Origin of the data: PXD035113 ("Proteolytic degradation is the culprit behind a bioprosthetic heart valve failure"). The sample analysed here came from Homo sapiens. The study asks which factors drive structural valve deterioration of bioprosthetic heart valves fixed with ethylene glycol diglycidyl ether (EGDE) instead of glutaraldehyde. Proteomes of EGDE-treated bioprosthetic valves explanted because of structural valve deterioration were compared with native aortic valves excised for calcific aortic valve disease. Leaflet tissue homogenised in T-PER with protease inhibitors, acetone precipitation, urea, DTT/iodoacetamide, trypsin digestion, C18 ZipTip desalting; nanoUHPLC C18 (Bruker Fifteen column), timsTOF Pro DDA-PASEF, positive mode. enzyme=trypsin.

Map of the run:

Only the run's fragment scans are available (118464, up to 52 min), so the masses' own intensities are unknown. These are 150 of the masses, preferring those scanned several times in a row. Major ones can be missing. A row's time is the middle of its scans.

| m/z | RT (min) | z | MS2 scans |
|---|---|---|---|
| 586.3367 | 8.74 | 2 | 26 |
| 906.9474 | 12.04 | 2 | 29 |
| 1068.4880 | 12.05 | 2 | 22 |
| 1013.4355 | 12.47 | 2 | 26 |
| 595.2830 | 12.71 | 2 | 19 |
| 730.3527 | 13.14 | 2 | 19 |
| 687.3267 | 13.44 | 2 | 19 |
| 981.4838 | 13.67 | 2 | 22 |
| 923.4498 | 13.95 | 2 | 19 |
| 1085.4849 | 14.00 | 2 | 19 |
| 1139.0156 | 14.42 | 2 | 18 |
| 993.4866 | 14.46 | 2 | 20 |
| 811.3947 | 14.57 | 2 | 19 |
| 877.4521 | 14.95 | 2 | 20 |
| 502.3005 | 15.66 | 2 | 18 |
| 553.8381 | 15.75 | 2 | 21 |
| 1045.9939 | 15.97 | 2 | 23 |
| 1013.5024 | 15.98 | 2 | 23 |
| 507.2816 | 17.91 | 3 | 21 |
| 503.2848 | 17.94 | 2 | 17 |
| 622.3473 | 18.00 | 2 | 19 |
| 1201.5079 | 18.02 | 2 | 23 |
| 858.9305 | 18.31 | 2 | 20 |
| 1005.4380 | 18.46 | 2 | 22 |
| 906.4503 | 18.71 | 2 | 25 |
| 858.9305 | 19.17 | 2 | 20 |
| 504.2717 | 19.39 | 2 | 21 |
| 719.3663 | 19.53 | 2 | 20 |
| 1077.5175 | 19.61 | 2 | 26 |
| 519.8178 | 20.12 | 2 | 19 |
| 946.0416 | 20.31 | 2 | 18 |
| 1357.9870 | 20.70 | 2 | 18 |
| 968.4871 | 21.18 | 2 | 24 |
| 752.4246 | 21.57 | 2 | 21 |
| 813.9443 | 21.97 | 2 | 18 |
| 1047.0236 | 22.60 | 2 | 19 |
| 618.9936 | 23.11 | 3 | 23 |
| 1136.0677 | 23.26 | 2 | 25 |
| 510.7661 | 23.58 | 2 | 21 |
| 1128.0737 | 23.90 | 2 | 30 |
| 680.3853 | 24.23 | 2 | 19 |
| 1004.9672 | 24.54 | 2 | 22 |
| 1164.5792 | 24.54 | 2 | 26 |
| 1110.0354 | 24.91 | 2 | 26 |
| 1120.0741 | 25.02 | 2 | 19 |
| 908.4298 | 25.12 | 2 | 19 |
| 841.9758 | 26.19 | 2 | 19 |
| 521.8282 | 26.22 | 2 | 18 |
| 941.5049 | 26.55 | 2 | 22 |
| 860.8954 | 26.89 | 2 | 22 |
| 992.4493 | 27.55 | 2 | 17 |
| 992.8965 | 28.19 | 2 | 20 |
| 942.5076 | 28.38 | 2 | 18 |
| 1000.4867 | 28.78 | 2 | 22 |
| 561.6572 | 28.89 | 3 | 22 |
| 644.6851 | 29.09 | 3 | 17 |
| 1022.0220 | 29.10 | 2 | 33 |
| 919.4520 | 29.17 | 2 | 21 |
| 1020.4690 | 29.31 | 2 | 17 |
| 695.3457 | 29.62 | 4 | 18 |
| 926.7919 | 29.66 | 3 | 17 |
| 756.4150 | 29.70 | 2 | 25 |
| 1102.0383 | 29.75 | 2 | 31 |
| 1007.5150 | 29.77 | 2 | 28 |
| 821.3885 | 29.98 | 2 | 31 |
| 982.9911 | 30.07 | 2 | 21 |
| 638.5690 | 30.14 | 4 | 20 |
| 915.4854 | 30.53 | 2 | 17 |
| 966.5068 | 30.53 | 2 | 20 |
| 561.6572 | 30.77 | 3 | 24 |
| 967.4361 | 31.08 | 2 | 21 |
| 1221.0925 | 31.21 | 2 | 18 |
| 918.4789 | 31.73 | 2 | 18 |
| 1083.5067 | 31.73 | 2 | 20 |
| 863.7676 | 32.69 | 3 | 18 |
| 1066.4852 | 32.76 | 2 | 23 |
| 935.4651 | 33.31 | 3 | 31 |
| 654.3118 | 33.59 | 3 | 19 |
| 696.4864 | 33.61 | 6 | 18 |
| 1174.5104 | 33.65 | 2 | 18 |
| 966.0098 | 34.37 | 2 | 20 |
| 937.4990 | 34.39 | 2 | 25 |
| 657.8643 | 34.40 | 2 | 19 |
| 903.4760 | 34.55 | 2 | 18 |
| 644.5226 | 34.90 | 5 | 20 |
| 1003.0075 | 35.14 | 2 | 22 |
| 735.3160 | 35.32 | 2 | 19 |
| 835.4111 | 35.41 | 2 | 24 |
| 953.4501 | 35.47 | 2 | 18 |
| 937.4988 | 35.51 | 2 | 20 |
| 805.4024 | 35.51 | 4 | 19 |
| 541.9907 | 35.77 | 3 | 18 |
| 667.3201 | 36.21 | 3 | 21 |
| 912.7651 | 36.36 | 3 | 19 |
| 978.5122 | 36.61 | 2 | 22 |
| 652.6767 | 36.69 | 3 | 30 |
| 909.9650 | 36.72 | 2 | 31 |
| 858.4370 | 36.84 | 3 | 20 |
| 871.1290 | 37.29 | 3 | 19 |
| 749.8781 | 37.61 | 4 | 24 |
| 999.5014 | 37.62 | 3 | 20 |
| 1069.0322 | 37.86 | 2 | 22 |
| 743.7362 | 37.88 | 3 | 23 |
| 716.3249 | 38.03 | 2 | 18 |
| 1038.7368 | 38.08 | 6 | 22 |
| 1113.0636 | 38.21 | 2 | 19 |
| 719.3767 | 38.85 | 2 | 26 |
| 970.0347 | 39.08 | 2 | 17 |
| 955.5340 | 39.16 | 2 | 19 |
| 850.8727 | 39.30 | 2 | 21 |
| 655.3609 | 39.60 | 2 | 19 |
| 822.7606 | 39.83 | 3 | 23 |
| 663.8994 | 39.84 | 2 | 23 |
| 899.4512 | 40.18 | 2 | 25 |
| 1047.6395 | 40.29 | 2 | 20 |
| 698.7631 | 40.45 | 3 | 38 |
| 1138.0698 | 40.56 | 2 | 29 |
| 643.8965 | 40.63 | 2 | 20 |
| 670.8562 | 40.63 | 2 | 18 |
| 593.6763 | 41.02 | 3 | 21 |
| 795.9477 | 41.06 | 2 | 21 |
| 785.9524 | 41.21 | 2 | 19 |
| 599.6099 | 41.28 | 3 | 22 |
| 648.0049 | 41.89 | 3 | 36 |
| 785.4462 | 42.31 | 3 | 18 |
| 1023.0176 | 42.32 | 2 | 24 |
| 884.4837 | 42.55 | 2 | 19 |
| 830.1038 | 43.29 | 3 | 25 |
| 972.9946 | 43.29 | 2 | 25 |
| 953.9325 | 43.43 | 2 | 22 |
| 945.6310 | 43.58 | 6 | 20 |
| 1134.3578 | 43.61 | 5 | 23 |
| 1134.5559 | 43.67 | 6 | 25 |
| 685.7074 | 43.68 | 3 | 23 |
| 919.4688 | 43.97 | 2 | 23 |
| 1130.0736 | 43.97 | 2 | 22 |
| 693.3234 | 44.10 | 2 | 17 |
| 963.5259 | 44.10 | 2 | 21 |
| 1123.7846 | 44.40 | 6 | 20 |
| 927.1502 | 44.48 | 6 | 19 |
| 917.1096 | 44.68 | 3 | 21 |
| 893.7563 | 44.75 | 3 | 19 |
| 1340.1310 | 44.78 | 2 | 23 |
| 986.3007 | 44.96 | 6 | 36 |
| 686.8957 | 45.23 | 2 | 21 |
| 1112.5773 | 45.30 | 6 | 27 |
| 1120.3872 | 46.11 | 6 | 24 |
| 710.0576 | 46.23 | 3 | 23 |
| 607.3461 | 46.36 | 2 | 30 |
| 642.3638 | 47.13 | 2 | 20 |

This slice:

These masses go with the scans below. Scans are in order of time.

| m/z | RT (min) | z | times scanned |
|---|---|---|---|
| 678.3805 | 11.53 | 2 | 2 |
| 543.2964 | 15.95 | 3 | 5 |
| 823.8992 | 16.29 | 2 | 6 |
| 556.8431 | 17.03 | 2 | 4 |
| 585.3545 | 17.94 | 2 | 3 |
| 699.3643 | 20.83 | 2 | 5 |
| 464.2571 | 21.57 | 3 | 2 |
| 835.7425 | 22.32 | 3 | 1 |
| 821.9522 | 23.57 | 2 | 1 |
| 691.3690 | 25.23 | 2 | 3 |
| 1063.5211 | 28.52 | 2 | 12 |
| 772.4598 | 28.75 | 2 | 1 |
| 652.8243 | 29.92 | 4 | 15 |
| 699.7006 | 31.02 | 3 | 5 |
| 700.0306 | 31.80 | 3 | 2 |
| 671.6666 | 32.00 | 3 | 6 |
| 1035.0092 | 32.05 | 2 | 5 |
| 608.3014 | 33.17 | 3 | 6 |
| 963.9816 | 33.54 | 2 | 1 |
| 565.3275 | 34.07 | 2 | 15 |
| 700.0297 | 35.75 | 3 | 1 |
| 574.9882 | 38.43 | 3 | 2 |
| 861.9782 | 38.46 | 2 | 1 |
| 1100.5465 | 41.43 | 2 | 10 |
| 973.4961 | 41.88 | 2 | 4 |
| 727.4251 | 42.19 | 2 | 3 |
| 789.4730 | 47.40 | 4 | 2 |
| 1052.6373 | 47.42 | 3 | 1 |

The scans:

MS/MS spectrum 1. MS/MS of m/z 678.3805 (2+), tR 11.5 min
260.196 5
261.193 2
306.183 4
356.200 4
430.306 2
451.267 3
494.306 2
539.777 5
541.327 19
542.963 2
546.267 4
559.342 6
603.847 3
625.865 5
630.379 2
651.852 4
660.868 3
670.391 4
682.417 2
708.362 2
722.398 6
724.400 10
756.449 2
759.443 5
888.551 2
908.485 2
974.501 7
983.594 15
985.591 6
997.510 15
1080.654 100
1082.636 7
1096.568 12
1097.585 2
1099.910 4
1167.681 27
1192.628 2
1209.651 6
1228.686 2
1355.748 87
Likeliest peptide: STSPPKQAEAVLK, 99%
Fragment ions: 260.196 -> y2, 430.306 -> y4, 451.267 -> internal PPKQ, 539.777 -> b11-18^2, 541.327 -> y5-18, 559.342 -> y5, 625.865 -> y12-18^2, 630.379 -> y6, 708.362 -> b7-18, 983.594 -> y9, 997.510 -> b10, 1080.654 -> y10, 1096.568 -> b11, 1167.681 -> y11, 1192.628 -> b12-17, 1209.651 -> b12

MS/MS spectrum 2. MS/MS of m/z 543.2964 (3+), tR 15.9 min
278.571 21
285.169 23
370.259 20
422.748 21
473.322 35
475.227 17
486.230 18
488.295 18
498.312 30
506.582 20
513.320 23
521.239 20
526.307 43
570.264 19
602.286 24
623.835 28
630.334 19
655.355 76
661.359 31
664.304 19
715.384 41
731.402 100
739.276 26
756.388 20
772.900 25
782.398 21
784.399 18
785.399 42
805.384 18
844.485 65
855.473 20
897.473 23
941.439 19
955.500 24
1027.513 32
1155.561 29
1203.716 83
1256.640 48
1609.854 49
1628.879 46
Likeliest peptide: RQLQEELEEVKAR, 99%
Fragment ions: 285.169 -> b2, 370.259 -> a3, 422.748 -> y7^2, 473.322 -> y4, 498.312 -> a4, 526.307 -> b4, 655.355 -> b5, 731.402 -> y6, 784.399 -> b6, 844.485 -> y7, 897.473 -> b7, 1155.561 -> b9

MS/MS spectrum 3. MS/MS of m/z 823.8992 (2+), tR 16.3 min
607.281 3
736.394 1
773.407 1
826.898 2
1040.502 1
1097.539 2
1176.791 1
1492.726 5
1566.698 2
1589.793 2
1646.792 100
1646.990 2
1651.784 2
Likeliest peptide: GPP[+15.9949]GPQGPP[+15.9949]GPP[+15.9949]GPSFR, 30% / another sequence or form, 70%
Fragment ions: 607.281 -> b7, 773.407 -> y7, 1040.502 -> y10, 1097.539 -> y11, 1492.726 -> y15, 1589.793 -> y16, 1646.792 -> prec

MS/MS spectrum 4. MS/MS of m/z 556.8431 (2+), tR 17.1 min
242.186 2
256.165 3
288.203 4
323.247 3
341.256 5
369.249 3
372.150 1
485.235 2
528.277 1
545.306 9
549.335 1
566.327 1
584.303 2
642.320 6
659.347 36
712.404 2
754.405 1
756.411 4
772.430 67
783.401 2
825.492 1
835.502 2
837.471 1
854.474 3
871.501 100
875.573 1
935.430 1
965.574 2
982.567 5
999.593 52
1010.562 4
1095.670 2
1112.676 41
Likeliest peptide: IKVLNQELR, 99%
Fragment ions: 242.186 -> b2, 288.203 -> y2, 323.247 -> b3-18, 341.256 -> b3, 372.150 -> internal NQE, 485.235 -> internal LNQE, 528.277 -> y4-17, 545.306 -> y4, 642.320 -> y5-17, 659.347 -> y5, 772.430 -> y6, 854.474 -> y7-17, 871.501 -> y7, 982.567 -> y8-17, 999.593 -> y8, 1112.676 -> prec

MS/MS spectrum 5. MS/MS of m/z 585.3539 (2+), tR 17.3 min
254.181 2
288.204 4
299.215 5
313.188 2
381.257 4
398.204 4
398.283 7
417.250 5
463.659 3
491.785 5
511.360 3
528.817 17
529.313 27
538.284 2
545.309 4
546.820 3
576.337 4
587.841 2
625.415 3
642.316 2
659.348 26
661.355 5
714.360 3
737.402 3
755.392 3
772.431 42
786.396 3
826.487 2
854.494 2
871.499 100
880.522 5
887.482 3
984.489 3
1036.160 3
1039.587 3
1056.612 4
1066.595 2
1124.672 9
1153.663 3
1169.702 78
Against scan 4, this peptide measures about 57.02 Da heavier. Shared peaks include scan 4's y2, y4, y5, y6 and y7. Moved by the same mass: that scan's b3 to 398.283, y8 to 1056.612.
Likeliest peptide: IK[+57.0215]VLNQELR, 90%
Fragment ions: 288.204 -> y2, 381.257 -> b3-17, 398.283 -> b3, 417.250 -> y3, 511.360 -> b4, 528.817 -> y8^2, 545.309 -> y4, 576.337 -> prec-18^2, 625.415 -> b5, 642.316 -> y5-17, 659.348 -> y5, 755.392 -> y6-17, 772.431 -> y6, 871.499 -> y7, 1039.587 -> y8-17, 1056.612 -> y8, 1169.702 -> prec

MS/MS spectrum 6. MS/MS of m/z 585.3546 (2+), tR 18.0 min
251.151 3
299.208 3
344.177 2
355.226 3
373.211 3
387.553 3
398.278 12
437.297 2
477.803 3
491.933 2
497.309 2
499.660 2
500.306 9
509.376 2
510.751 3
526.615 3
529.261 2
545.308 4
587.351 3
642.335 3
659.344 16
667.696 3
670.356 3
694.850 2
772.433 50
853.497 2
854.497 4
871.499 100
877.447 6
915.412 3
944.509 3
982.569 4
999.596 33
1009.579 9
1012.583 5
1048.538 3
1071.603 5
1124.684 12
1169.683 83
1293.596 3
Same precursor as scan 5. A modification may sit on another residue here, which would move the fragments between the two sites. The peaks in common include that scan's b3, y4, y5, y6 and y7.
Likeliest peptide: [+57.0215]-IKVLNQELR, 85% / another sequence or form, 15%
Fragment ions: 299.208 -> b2, 398.278 -> b3, 500.306 -> y8^2, 545.308 -> y4, 659.344 -> y5, 772.433 -> y6, 853.497 -> y7-18, 871.499 -> y7, 982.569 -> y8-17, 999.596 -> y8

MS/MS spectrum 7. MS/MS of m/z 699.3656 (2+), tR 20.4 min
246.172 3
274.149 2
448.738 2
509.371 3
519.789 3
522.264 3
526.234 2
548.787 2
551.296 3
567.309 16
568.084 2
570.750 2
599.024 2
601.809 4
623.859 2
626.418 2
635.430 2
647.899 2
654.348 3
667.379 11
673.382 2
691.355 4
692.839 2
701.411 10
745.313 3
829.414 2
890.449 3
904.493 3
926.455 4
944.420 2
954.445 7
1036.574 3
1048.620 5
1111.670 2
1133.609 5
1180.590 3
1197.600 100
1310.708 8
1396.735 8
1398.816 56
Likeliest peptide: no reliable match

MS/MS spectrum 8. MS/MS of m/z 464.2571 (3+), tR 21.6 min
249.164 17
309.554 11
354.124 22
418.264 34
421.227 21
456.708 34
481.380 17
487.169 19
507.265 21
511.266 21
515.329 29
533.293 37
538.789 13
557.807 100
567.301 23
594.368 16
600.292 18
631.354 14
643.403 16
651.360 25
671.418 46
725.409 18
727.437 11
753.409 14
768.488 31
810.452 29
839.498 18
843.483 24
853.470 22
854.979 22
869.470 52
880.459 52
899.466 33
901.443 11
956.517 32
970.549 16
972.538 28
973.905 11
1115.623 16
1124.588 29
Likeliest peptide: YISGMAPRPSLAK, 98%
Fragment ions: 249.164 -> a2, 418.264 -> y4, 515.329 -> y5, 557.807 -> y11^2, 671.418 -> y6, 768.488 -> y7, 839.498 -> y8, 970.549 -> y9

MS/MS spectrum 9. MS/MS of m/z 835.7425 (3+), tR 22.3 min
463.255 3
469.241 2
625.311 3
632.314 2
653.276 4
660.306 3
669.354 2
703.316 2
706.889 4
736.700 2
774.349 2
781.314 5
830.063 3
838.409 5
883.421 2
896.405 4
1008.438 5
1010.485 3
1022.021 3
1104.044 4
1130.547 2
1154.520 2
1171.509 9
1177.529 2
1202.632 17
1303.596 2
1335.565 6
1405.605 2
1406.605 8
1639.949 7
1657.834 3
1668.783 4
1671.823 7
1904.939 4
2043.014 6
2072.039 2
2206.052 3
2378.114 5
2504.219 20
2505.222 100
Likeliest peptide: WIYHLTEGSTDLRTEGRPDMK, 60% / another sequence or form, 40%
Fragment ions: 830.063 -> prec-17^3, 1202.632 -> y10, 1303.596 -> b11, 2043.014 -> y18, 2206.052 -> y19, 2505.222 -> prec
Likely interfering peptide: VYAYYNLEESC[+57.0215]TR, 2+, precursor 834.37. Ions: 660.306 -> b5, 774.349 -> b6, 781.314 -> y6, 1008.438 -> y8, 1171.509 -> y9, 1405.605 -> y11

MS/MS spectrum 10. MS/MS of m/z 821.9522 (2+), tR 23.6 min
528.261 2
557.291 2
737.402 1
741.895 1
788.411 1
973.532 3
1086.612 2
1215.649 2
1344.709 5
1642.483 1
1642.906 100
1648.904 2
Likeliest peptide: [+57.0215]-LKEEIGKELEELR, 25% / LK[+57.0215]EEIGKELEELR, 15% / another sequence or form, 60%
The fragments leave the site open.
Fragment ions (first sequence): 557.291 -> b4, 788.411 -> y6, 973.532 -> y8, 1086.612 -> y9, 1215.649 -> y10, 1344.709 -> y11, 1642.906 -> prec

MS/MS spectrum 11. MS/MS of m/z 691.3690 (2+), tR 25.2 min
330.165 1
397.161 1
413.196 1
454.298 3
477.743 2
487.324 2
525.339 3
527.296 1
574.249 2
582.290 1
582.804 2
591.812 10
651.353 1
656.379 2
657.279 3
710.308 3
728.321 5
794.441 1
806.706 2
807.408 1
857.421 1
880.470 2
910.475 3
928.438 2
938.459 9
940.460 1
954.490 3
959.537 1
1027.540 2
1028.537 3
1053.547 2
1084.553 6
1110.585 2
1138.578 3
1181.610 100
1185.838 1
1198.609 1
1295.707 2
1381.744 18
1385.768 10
Likeliest peptide: SLPGFSHMAPLPK, 99%
Fragment ions: 454.298 -> y4, 525.339 -> y5, 582.804 -> y11-17^2, 656.379 -> y6, 657.279 -> internal PGFSHM, 880.470 -> y8, 928.438 -> b9, 1027.540 -> y9, 1084.553 -> y10, 1138.578 -> b11, 1181.610 -> y11

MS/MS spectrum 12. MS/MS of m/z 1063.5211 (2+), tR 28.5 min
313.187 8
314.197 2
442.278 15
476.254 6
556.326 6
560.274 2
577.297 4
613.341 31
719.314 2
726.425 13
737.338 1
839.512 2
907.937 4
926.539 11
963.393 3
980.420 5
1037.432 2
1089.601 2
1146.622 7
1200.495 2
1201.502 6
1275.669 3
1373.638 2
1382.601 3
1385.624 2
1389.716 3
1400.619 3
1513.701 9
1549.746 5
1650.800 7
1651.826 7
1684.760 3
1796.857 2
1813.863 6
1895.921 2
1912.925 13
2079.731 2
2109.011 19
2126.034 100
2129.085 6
Likeliest peptide: NVVYTC[+57.0215]NEGYSLIGNPVAR, 99%
Fragment ions: 313.187 -> b3, 442.278 -> y4, 476.254 -> b4, 556.326 -> y5, 560.274 -> b5-17, 577.297 -> b5, 613.341 -> y6, 719.314 -> b6-18, 726.425 -> y7, 737.338 -> b6, 839.512 -> y8, 926.539 -> y9, 963.393 -> b8-17, 980.420 -> b8, 1037.432 -> b9, 1089.601 -> y10, 1146.622 -> y11, 1200.495 -> b10, 1275.669 -> y12, 1382.601 -> b12-18, 1389.716 -> y13, 1400.619 -> b12, 1513.701 -> b13, 1549.746 -> y14, 1650.800 -> y15, 1684.760 -> b15, 1796.857 -> y16-17, 1813.863 -> y16, 1895.921 -> y17-17, 1912.925 -> y17, 2126.034 -> prec

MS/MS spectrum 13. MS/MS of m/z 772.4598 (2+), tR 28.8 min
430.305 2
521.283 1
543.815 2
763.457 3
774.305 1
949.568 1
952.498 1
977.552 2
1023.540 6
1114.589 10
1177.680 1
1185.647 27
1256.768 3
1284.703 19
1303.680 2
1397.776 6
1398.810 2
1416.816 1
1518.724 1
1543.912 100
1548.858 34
Likeliest peptide: [-17.0265]-QVRPIVGPFHAVLK, 90%
Fragment ions: 430.305 -> y4, 763.457 -> prec-18^2, 949.568 -> a9, 977.552 -> b9, 1185.647 -> b11, 1284.703 -> b12, 1543.912 -> prec

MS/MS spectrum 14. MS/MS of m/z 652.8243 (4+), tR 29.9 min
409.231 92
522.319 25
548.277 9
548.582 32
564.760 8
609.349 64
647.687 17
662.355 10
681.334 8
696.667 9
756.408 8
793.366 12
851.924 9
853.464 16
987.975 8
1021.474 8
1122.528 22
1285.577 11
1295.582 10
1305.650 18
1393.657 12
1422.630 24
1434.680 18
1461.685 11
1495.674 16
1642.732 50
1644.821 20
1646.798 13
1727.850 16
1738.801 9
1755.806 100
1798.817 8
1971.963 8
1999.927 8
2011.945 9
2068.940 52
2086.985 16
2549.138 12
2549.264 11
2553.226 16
Likeliest peptide: [-17.0265]-QVRELFPDGFSIHHAGM[+15.9949]LRQDR, 40% / another sequence or form, 60%
Fragment ions: 756.408 -> b6, 853.464 -> b7, 1646.798 -> b14, 1738.801 -> y15-17, 1755.806 -> y15, 1999.927 -> y17

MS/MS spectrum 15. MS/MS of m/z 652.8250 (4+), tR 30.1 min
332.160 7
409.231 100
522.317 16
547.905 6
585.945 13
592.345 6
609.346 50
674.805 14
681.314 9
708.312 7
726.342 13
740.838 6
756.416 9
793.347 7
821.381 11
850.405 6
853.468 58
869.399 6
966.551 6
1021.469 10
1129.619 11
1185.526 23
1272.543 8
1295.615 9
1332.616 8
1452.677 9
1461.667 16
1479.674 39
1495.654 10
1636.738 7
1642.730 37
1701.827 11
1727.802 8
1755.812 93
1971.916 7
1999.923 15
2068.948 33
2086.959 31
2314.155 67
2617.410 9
Likeliest peptide: [-17.0265]-QVRELFPDGFSIHHAGM[+15.9949]LRQDR, 60% / another sequence or form, 40%
Fragment ions: 585.945 -> y15^3, 609.346 -> b5, 756.416 -> b6, 850.405 -> b15-18^2, 853.468 -> b7, 869.399 -> y15-18^2, 1755.812 -> y15, 1999.923 -> y17

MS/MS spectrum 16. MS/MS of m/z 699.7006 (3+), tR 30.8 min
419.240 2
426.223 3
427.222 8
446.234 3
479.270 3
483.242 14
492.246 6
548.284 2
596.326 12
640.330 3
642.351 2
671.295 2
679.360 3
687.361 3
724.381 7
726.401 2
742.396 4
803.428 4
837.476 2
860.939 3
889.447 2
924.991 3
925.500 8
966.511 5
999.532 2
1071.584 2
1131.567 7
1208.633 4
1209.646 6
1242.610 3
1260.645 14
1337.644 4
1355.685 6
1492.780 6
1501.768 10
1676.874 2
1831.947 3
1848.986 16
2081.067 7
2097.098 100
Likeliest peptide: TFKDLHFLEELQLGHNR, 99%
Fragment ions: 419.240 -> y7^2, 426.223 -> y3, 483.242 -> y4, 492.246 -> b4, 548.284 -> y9^2, 596.326 -> y5, 687.361 -> b11^2, 724.381 -> y6, 742.396 -> b6, 803.428 -> y13^2, 837.476 -> y7, 860.939 -> y14^2, 889.447 -> b7, 924.991 -> y15^2, 966.511 -> y8, 1131.567 -> b9, 1208.633 -> y10, 1242.610 -> b10-18, 1260.645 -> b10, 1355.685 -> y11, 1492.780 -> y12, 1501.768 -> b12, 1831.947 -> y15-17, 1848.986 -> y15, 2097.098 -> prec

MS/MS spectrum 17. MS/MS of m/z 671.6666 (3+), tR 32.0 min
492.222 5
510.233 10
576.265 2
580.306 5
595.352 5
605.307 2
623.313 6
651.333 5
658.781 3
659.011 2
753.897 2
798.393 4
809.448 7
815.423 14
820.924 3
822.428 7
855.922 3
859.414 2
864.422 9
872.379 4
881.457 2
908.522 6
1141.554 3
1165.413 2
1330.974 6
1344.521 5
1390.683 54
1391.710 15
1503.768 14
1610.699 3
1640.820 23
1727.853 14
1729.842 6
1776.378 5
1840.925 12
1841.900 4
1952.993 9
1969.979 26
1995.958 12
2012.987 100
Likeliest peptide: [+43.0058]-ELSHLPSLYDYSAYRR, 35% / another sequence or form, 65%
Fragment ions: 492.222 -> b4-18, 510.233 -> b4, 576.265 -> internal PSLYD, 605.307 -> b5-18, 623.313 -> b5, 798.393 -> y6-17, 815.423 -> y6, 820.924 -> y13^2, 855.922 -> y14-17^2, 864.422 -> y14^2, 1390.683 -> y11, 1503.768 -> y12, 1640.820 -> y13, 1727.853 -> y14, 1840.925 -> y15, 2012.987 -> prec

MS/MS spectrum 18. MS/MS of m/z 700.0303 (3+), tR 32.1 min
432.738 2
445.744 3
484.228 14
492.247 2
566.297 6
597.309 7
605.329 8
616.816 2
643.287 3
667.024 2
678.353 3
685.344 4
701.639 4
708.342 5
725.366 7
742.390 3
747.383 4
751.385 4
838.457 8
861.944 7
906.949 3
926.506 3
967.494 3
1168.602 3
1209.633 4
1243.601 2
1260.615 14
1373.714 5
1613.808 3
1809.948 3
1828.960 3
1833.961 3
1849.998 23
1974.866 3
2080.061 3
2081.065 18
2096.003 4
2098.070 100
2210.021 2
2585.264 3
Against scan 16, this peptide measures about 0.99 Da heavier. Shared peaks include that scan's b4 and b6. Moved by the same mass: scan 16's y4 to 484.228, y5 to 597.309, y6 to 725.366, y7 to 838.457, y8 to 967.494.
Likeliest peptide: TFKDLHFLEELQLGHN[+0.9840]R, 90% / TFKDLHFLEELQLGHNR[+0.9840], 5%
The fragments leave the site open.
Fragment ions (first sequence): 484.228 -> y4, 492.247 -> b4, 566.297 -> b9^2, 597.309 -> y5, 605.329 -> b5, 678.353 -> b11-18^2, 708.342 -> y6-17, 725.366 -> y6, 742.390 -> b6, 747.383 -> y12^2, 751.385 -> b12^2, 838.457 -> y7, 967.494 -> y8, 1209.633 -> y10, 1243.601 -> b10-17, 1260.615 -> b10, 1373.714 -> b11, 2098.070 -> prec

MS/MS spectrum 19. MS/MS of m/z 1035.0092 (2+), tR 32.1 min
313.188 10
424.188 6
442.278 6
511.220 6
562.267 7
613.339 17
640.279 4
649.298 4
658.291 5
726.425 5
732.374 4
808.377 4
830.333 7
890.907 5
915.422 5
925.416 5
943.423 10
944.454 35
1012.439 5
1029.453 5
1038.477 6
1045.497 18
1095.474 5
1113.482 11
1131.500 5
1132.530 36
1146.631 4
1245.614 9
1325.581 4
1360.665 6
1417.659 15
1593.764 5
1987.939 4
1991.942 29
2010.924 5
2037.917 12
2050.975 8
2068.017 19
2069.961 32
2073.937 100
Compared with scan 12, the neutral mass is about 57.02 Da lighter. Recurring here: scan 12's b3, y4, y6, y7 and y11. Shifted by that mass: that scan's y15 to 1593.764.
Likeliest peptide: NVVYTCNEGYSLIGNPVAR, 90%
Fragment ions: 313.188 -> b3, 442.278 -> y4, 613.339 -> y6, 726.425 -> y7, 1146.631 -> y11, 1325.581 -> b12-18, 1593.764 -> y15

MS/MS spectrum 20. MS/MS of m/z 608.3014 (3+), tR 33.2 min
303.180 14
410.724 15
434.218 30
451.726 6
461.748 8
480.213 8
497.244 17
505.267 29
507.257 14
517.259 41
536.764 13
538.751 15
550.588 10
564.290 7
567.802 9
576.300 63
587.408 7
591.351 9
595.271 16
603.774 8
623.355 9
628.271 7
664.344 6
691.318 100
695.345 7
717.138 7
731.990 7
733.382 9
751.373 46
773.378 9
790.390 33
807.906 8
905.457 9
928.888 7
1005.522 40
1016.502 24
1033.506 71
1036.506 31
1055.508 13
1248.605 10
Likeliest peptide: RDWHGVPGQVDAAMAGR, 90%
Fragment ions: 303.180 -> y3, 434.218 -> y4, 505.267 -> y5, 517.259 -> b9^2, 536.764 -> y11^2, 576.300 -> y6, 595.271 -> b4, 691.318 -> y7, 695.345 -> b13^2, 751.373 -> b6, 773.378 -> y8-17, 790.390 -> y8, 905.457 -> b8, 1033.506 -> b9, 1055.508 -> y11-17

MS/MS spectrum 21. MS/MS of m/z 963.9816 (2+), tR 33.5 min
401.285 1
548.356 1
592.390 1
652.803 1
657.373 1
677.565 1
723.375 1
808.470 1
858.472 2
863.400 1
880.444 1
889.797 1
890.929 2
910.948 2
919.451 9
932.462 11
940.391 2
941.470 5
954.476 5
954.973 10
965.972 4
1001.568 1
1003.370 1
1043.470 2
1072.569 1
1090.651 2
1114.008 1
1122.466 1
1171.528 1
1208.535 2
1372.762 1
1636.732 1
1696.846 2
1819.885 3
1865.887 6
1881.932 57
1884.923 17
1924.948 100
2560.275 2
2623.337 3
Likeliest peptide: no reliable match

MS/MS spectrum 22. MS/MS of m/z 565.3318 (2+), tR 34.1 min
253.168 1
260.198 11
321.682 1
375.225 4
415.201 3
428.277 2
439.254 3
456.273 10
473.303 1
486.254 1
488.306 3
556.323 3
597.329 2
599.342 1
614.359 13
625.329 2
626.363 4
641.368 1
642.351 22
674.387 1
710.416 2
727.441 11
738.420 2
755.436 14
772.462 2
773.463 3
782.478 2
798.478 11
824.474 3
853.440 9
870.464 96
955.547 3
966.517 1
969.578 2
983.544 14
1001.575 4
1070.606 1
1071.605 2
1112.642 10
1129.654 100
Likeliest peptide: RLWWLDLK, 85% / another sequence or form, 15%
Fragment ions: 253.168 -> b2-17, 260.198 -> y2, 321.682 -> b4^2, 375.225 -> y3, 415.201 -> internal WLD, 428.277 -> a3, 456.273 -> b3, 486.254 -> internal LWW, 488.306 -> y4, 556.323 -> prec-18^2, 614.359 -> a4, 625.329 -> b4-17, 642.351 -> b4, 674.387 -> y5, 727.441 -> a5, 755.436 -> b5, 853.440 -> b6-17, 870.464 -> b6, 955.547 -> y7-18, 966.517 -> b7-17, 983.544 -> b7, 1129.654 -> prec

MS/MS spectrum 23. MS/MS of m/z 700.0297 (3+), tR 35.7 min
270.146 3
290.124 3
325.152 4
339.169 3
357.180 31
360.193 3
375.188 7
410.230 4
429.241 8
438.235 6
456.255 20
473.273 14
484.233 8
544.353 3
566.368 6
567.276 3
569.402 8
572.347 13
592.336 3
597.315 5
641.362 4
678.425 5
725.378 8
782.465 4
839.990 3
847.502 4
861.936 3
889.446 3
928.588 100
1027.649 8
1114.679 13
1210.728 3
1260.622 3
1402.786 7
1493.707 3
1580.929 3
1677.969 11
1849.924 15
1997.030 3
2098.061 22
The same precursor as scan 18, but 4 min later. The peaks in common include scan 18's b10, y4, y5 and y6.
Likeliest peptide: TFKDLHFLEELQLGHN[+0.9840]R, 80% / another sequence or form, 20%
Fragment ions: 360.193 -> b3-17, 484.233 -> y4, 597.315 -> y5, 725.378 -> y6, 889.446 -> b7, 1260.622 -> b10, 1849.924 -> y15, 1997.030 -> y16

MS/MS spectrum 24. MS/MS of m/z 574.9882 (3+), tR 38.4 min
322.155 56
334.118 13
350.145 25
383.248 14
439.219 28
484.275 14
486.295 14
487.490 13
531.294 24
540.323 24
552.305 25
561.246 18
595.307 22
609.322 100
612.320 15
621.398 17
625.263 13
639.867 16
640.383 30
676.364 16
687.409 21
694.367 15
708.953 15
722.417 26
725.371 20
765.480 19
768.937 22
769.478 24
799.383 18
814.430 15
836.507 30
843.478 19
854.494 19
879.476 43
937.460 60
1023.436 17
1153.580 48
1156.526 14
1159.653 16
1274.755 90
Likeliest peptide: WYVPVKDLLGIYEK, 99%
Fragment ions: 322.155 -> a2, 350.145 -> b2, 439.219 -> y3, 531.294 -> y9-17^2, 552.305 -> y4, 609.322 -> y5, 687.409 -> y12^2, 722.417 -> y6, 768.937 -> y13^2, 1159.653 -> y10-18, 1274.755 -> y11

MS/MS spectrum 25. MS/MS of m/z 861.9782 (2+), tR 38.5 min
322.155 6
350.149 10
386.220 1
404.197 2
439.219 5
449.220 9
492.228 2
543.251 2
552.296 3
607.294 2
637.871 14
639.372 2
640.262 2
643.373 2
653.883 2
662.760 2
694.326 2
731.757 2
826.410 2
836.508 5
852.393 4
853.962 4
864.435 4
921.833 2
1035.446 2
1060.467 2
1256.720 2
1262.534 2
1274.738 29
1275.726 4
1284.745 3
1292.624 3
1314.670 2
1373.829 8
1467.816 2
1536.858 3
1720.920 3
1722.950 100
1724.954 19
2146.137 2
Same neutral mass as scan 24, in a different charge state and at about the same time. Shared peaks include scan 24's b2, y3, y4 and y11.
Likeliest peptide: WYVPVKDLLGIYEK, 90%
Fragment ions: 322.155 -> a2, 350.149 -> b2, 439.219 -> y3, 449.220 -> b3, 552.296 -> y4, 637.871 -> y11^2, 1256.720 -> y11-18, 1274.738 -> y11, 1284.745 -> b11, 1373.829 -> y12, 1536.858 -> y13, 1722.950 -> prec

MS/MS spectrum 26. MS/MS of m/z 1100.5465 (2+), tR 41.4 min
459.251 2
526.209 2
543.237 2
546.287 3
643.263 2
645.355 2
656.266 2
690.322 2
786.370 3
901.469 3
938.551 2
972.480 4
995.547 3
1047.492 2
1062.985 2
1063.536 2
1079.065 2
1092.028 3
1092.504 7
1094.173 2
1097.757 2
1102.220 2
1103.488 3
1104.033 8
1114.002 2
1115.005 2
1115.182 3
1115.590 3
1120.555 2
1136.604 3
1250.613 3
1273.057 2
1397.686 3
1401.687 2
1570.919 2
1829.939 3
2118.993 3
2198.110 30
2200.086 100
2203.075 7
Likeliest peptide: no reliable match

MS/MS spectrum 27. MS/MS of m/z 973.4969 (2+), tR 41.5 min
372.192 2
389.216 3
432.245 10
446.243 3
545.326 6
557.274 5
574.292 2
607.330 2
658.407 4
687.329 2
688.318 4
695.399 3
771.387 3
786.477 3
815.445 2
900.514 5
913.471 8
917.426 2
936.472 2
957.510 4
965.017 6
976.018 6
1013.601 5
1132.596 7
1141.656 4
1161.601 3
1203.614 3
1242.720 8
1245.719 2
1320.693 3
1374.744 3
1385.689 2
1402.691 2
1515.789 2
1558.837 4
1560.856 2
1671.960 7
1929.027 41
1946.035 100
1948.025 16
Likeliest peptide: [-17.0265]-QFLGQM[+15.9949]TQLNQLLGEVK, 90%
Fragment ions: 372.192 -> b3, 432.245 -> y4, 545.326 -> y5, 557.274 -> b5, 658.407 -> y6, 786.477 -> y7, 900.514 -> y8, 1013.601 -> y9, 1141.656 -> y10, 1242.720 -> y11

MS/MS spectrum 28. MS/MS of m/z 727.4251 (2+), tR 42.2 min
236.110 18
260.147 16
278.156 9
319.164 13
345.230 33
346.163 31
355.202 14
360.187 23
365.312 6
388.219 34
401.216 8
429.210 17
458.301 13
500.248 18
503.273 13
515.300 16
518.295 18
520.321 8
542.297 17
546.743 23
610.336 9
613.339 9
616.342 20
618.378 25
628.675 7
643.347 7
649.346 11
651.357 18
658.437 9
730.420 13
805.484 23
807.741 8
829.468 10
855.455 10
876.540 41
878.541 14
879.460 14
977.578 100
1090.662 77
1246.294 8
Likeliest peptide: SLYLTAFTVIGIR, 99%
Fragment ions: 345.230 -> y3, 458.301 -> y4, 649.346 -> b6, 658.437 -> y6, 805.484 -> y7, 876.540 -> y8, 879.460 -> b8-18, 977.578 -> y9, 1090.662 -> y10

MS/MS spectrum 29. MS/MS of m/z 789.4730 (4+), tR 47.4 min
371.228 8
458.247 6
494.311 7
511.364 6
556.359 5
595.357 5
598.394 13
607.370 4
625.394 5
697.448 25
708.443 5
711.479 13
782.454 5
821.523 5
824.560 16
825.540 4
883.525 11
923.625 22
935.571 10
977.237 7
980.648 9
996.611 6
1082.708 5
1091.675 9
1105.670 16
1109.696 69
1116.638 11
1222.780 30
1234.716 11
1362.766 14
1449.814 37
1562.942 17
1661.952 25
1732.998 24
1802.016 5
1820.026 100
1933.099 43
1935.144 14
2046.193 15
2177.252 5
Likeliest peptide: ILSVKGLLVGEILSAVLSQEGINILTHLPK, 99%
Fragment ions: 371.228 -> internal LSAV, 494.311 -> y4, 595.357 -> y5, 598.394 -> b6, 708.443 -> y6, 711.479 -> b7, 821.523 -> y7, 824.560 -> b8, 923.625 -> b9, 935.571 -> y8, 980.648 -> b10, 1091.675 -> b11-18, 1105.670 -> y10, 1109.696 -> b11, 1116.638 -> y21^2, 1222.780 -> b12, 1234.716 -> y11, 1362.766 -> y12, 1449.814 -> y13, 1661.952 -> y15, 1732.998 -> y16, 1802.016 -> y17-18, 1820.026 -> y17, 1933.099 -> y18, 2046.193 -> y19

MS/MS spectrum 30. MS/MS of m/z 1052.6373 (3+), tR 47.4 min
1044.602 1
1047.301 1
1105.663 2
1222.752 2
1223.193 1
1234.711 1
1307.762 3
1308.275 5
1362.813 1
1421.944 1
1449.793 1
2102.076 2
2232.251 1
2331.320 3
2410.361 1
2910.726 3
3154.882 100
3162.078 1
Likeliest peptide: ILSVKGLLVGEILSAVLSQEGINILTHLPK at M+1, 60% / another sequence or form, 40%
Fragment ions: 1105.663 -> y10, 1234.711 -> y11, 1307.762 -> y25^2, 1308.275 -> y25^2 M+1, 1362.813 -> y26-18^2, 1449.793 -> y13, 2232.251 -> y21, 2331.320 -> y22, 3154.882 -> prec

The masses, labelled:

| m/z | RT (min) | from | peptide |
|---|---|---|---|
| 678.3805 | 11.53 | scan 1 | STSPPKQAEAVLK |
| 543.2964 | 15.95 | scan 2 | RQLQEELEEVKAR |
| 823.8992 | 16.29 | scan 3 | GPP[+15.9949]GPQGPP[+15.9949]GPP[+15.9949]GPSFR (only a guess) |
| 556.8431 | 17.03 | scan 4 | IKVLNQELR |
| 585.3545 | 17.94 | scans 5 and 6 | IK[+57.0215]VLNQELR |
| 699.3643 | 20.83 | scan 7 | unassigned |
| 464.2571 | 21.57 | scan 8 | YISGMAPRPSLAK |
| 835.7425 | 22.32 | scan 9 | WIYHLTEGSTDLRTEGRPDMK (uncertain) |
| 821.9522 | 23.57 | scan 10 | [+57.0215]-LKEEIGKELEELR (only a guess) |
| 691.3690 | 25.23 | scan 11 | SLPGFSHMAPLPK |
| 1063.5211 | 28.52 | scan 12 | NVVYTC[+57.0215]NEGYSLIGNPVAR |
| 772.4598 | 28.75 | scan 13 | [-17.0265]-QVRPIVGPFHAVLK |
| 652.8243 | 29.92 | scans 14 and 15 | [-17.0265]-QVRELFPDGFSIHHAGM[+15.9949]LRQDR (uncertain) |
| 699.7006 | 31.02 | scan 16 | TFKDLHFLEELQLGHNR |
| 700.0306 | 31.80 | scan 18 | TFKDLHFLEELQLGHN[+0.9840]R (site uncertain) |
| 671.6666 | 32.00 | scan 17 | [+43.0058]-ELSHLPSLYDYSAYRR (only a guess) |
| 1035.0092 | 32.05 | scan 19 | NVVYTCNEGYSLIGNPVAR |
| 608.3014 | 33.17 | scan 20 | RDWHGVPGQVDAAMAGR |
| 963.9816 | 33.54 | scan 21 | unassigned |
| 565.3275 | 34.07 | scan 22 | RLWWLDLK |
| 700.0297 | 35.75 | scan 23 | TFKDLHFLEELQLGHN[+0.9840]R (uncertain) |
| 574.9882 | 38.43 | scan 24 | WYVPVKDLLGIYEK |
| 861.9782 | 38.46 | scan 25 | WYVPVKDLLGIYEK |
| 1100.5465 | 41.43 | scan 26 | unassigned |
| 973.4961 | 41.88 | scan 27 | [-17.0265]-QFLGQM[+15.9949]TQLNQLLGEVK |
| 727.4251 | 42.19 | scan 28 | SLYLTAFTVIGIR |
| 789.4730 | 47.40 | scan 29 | ILSVKGLLVGEILSAVLSQEGINILTHLPK |
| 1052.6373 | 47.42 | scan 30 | ILSVKGLLVGEILSAVLSQEGINILTHLPK at M+1 (uncertain) |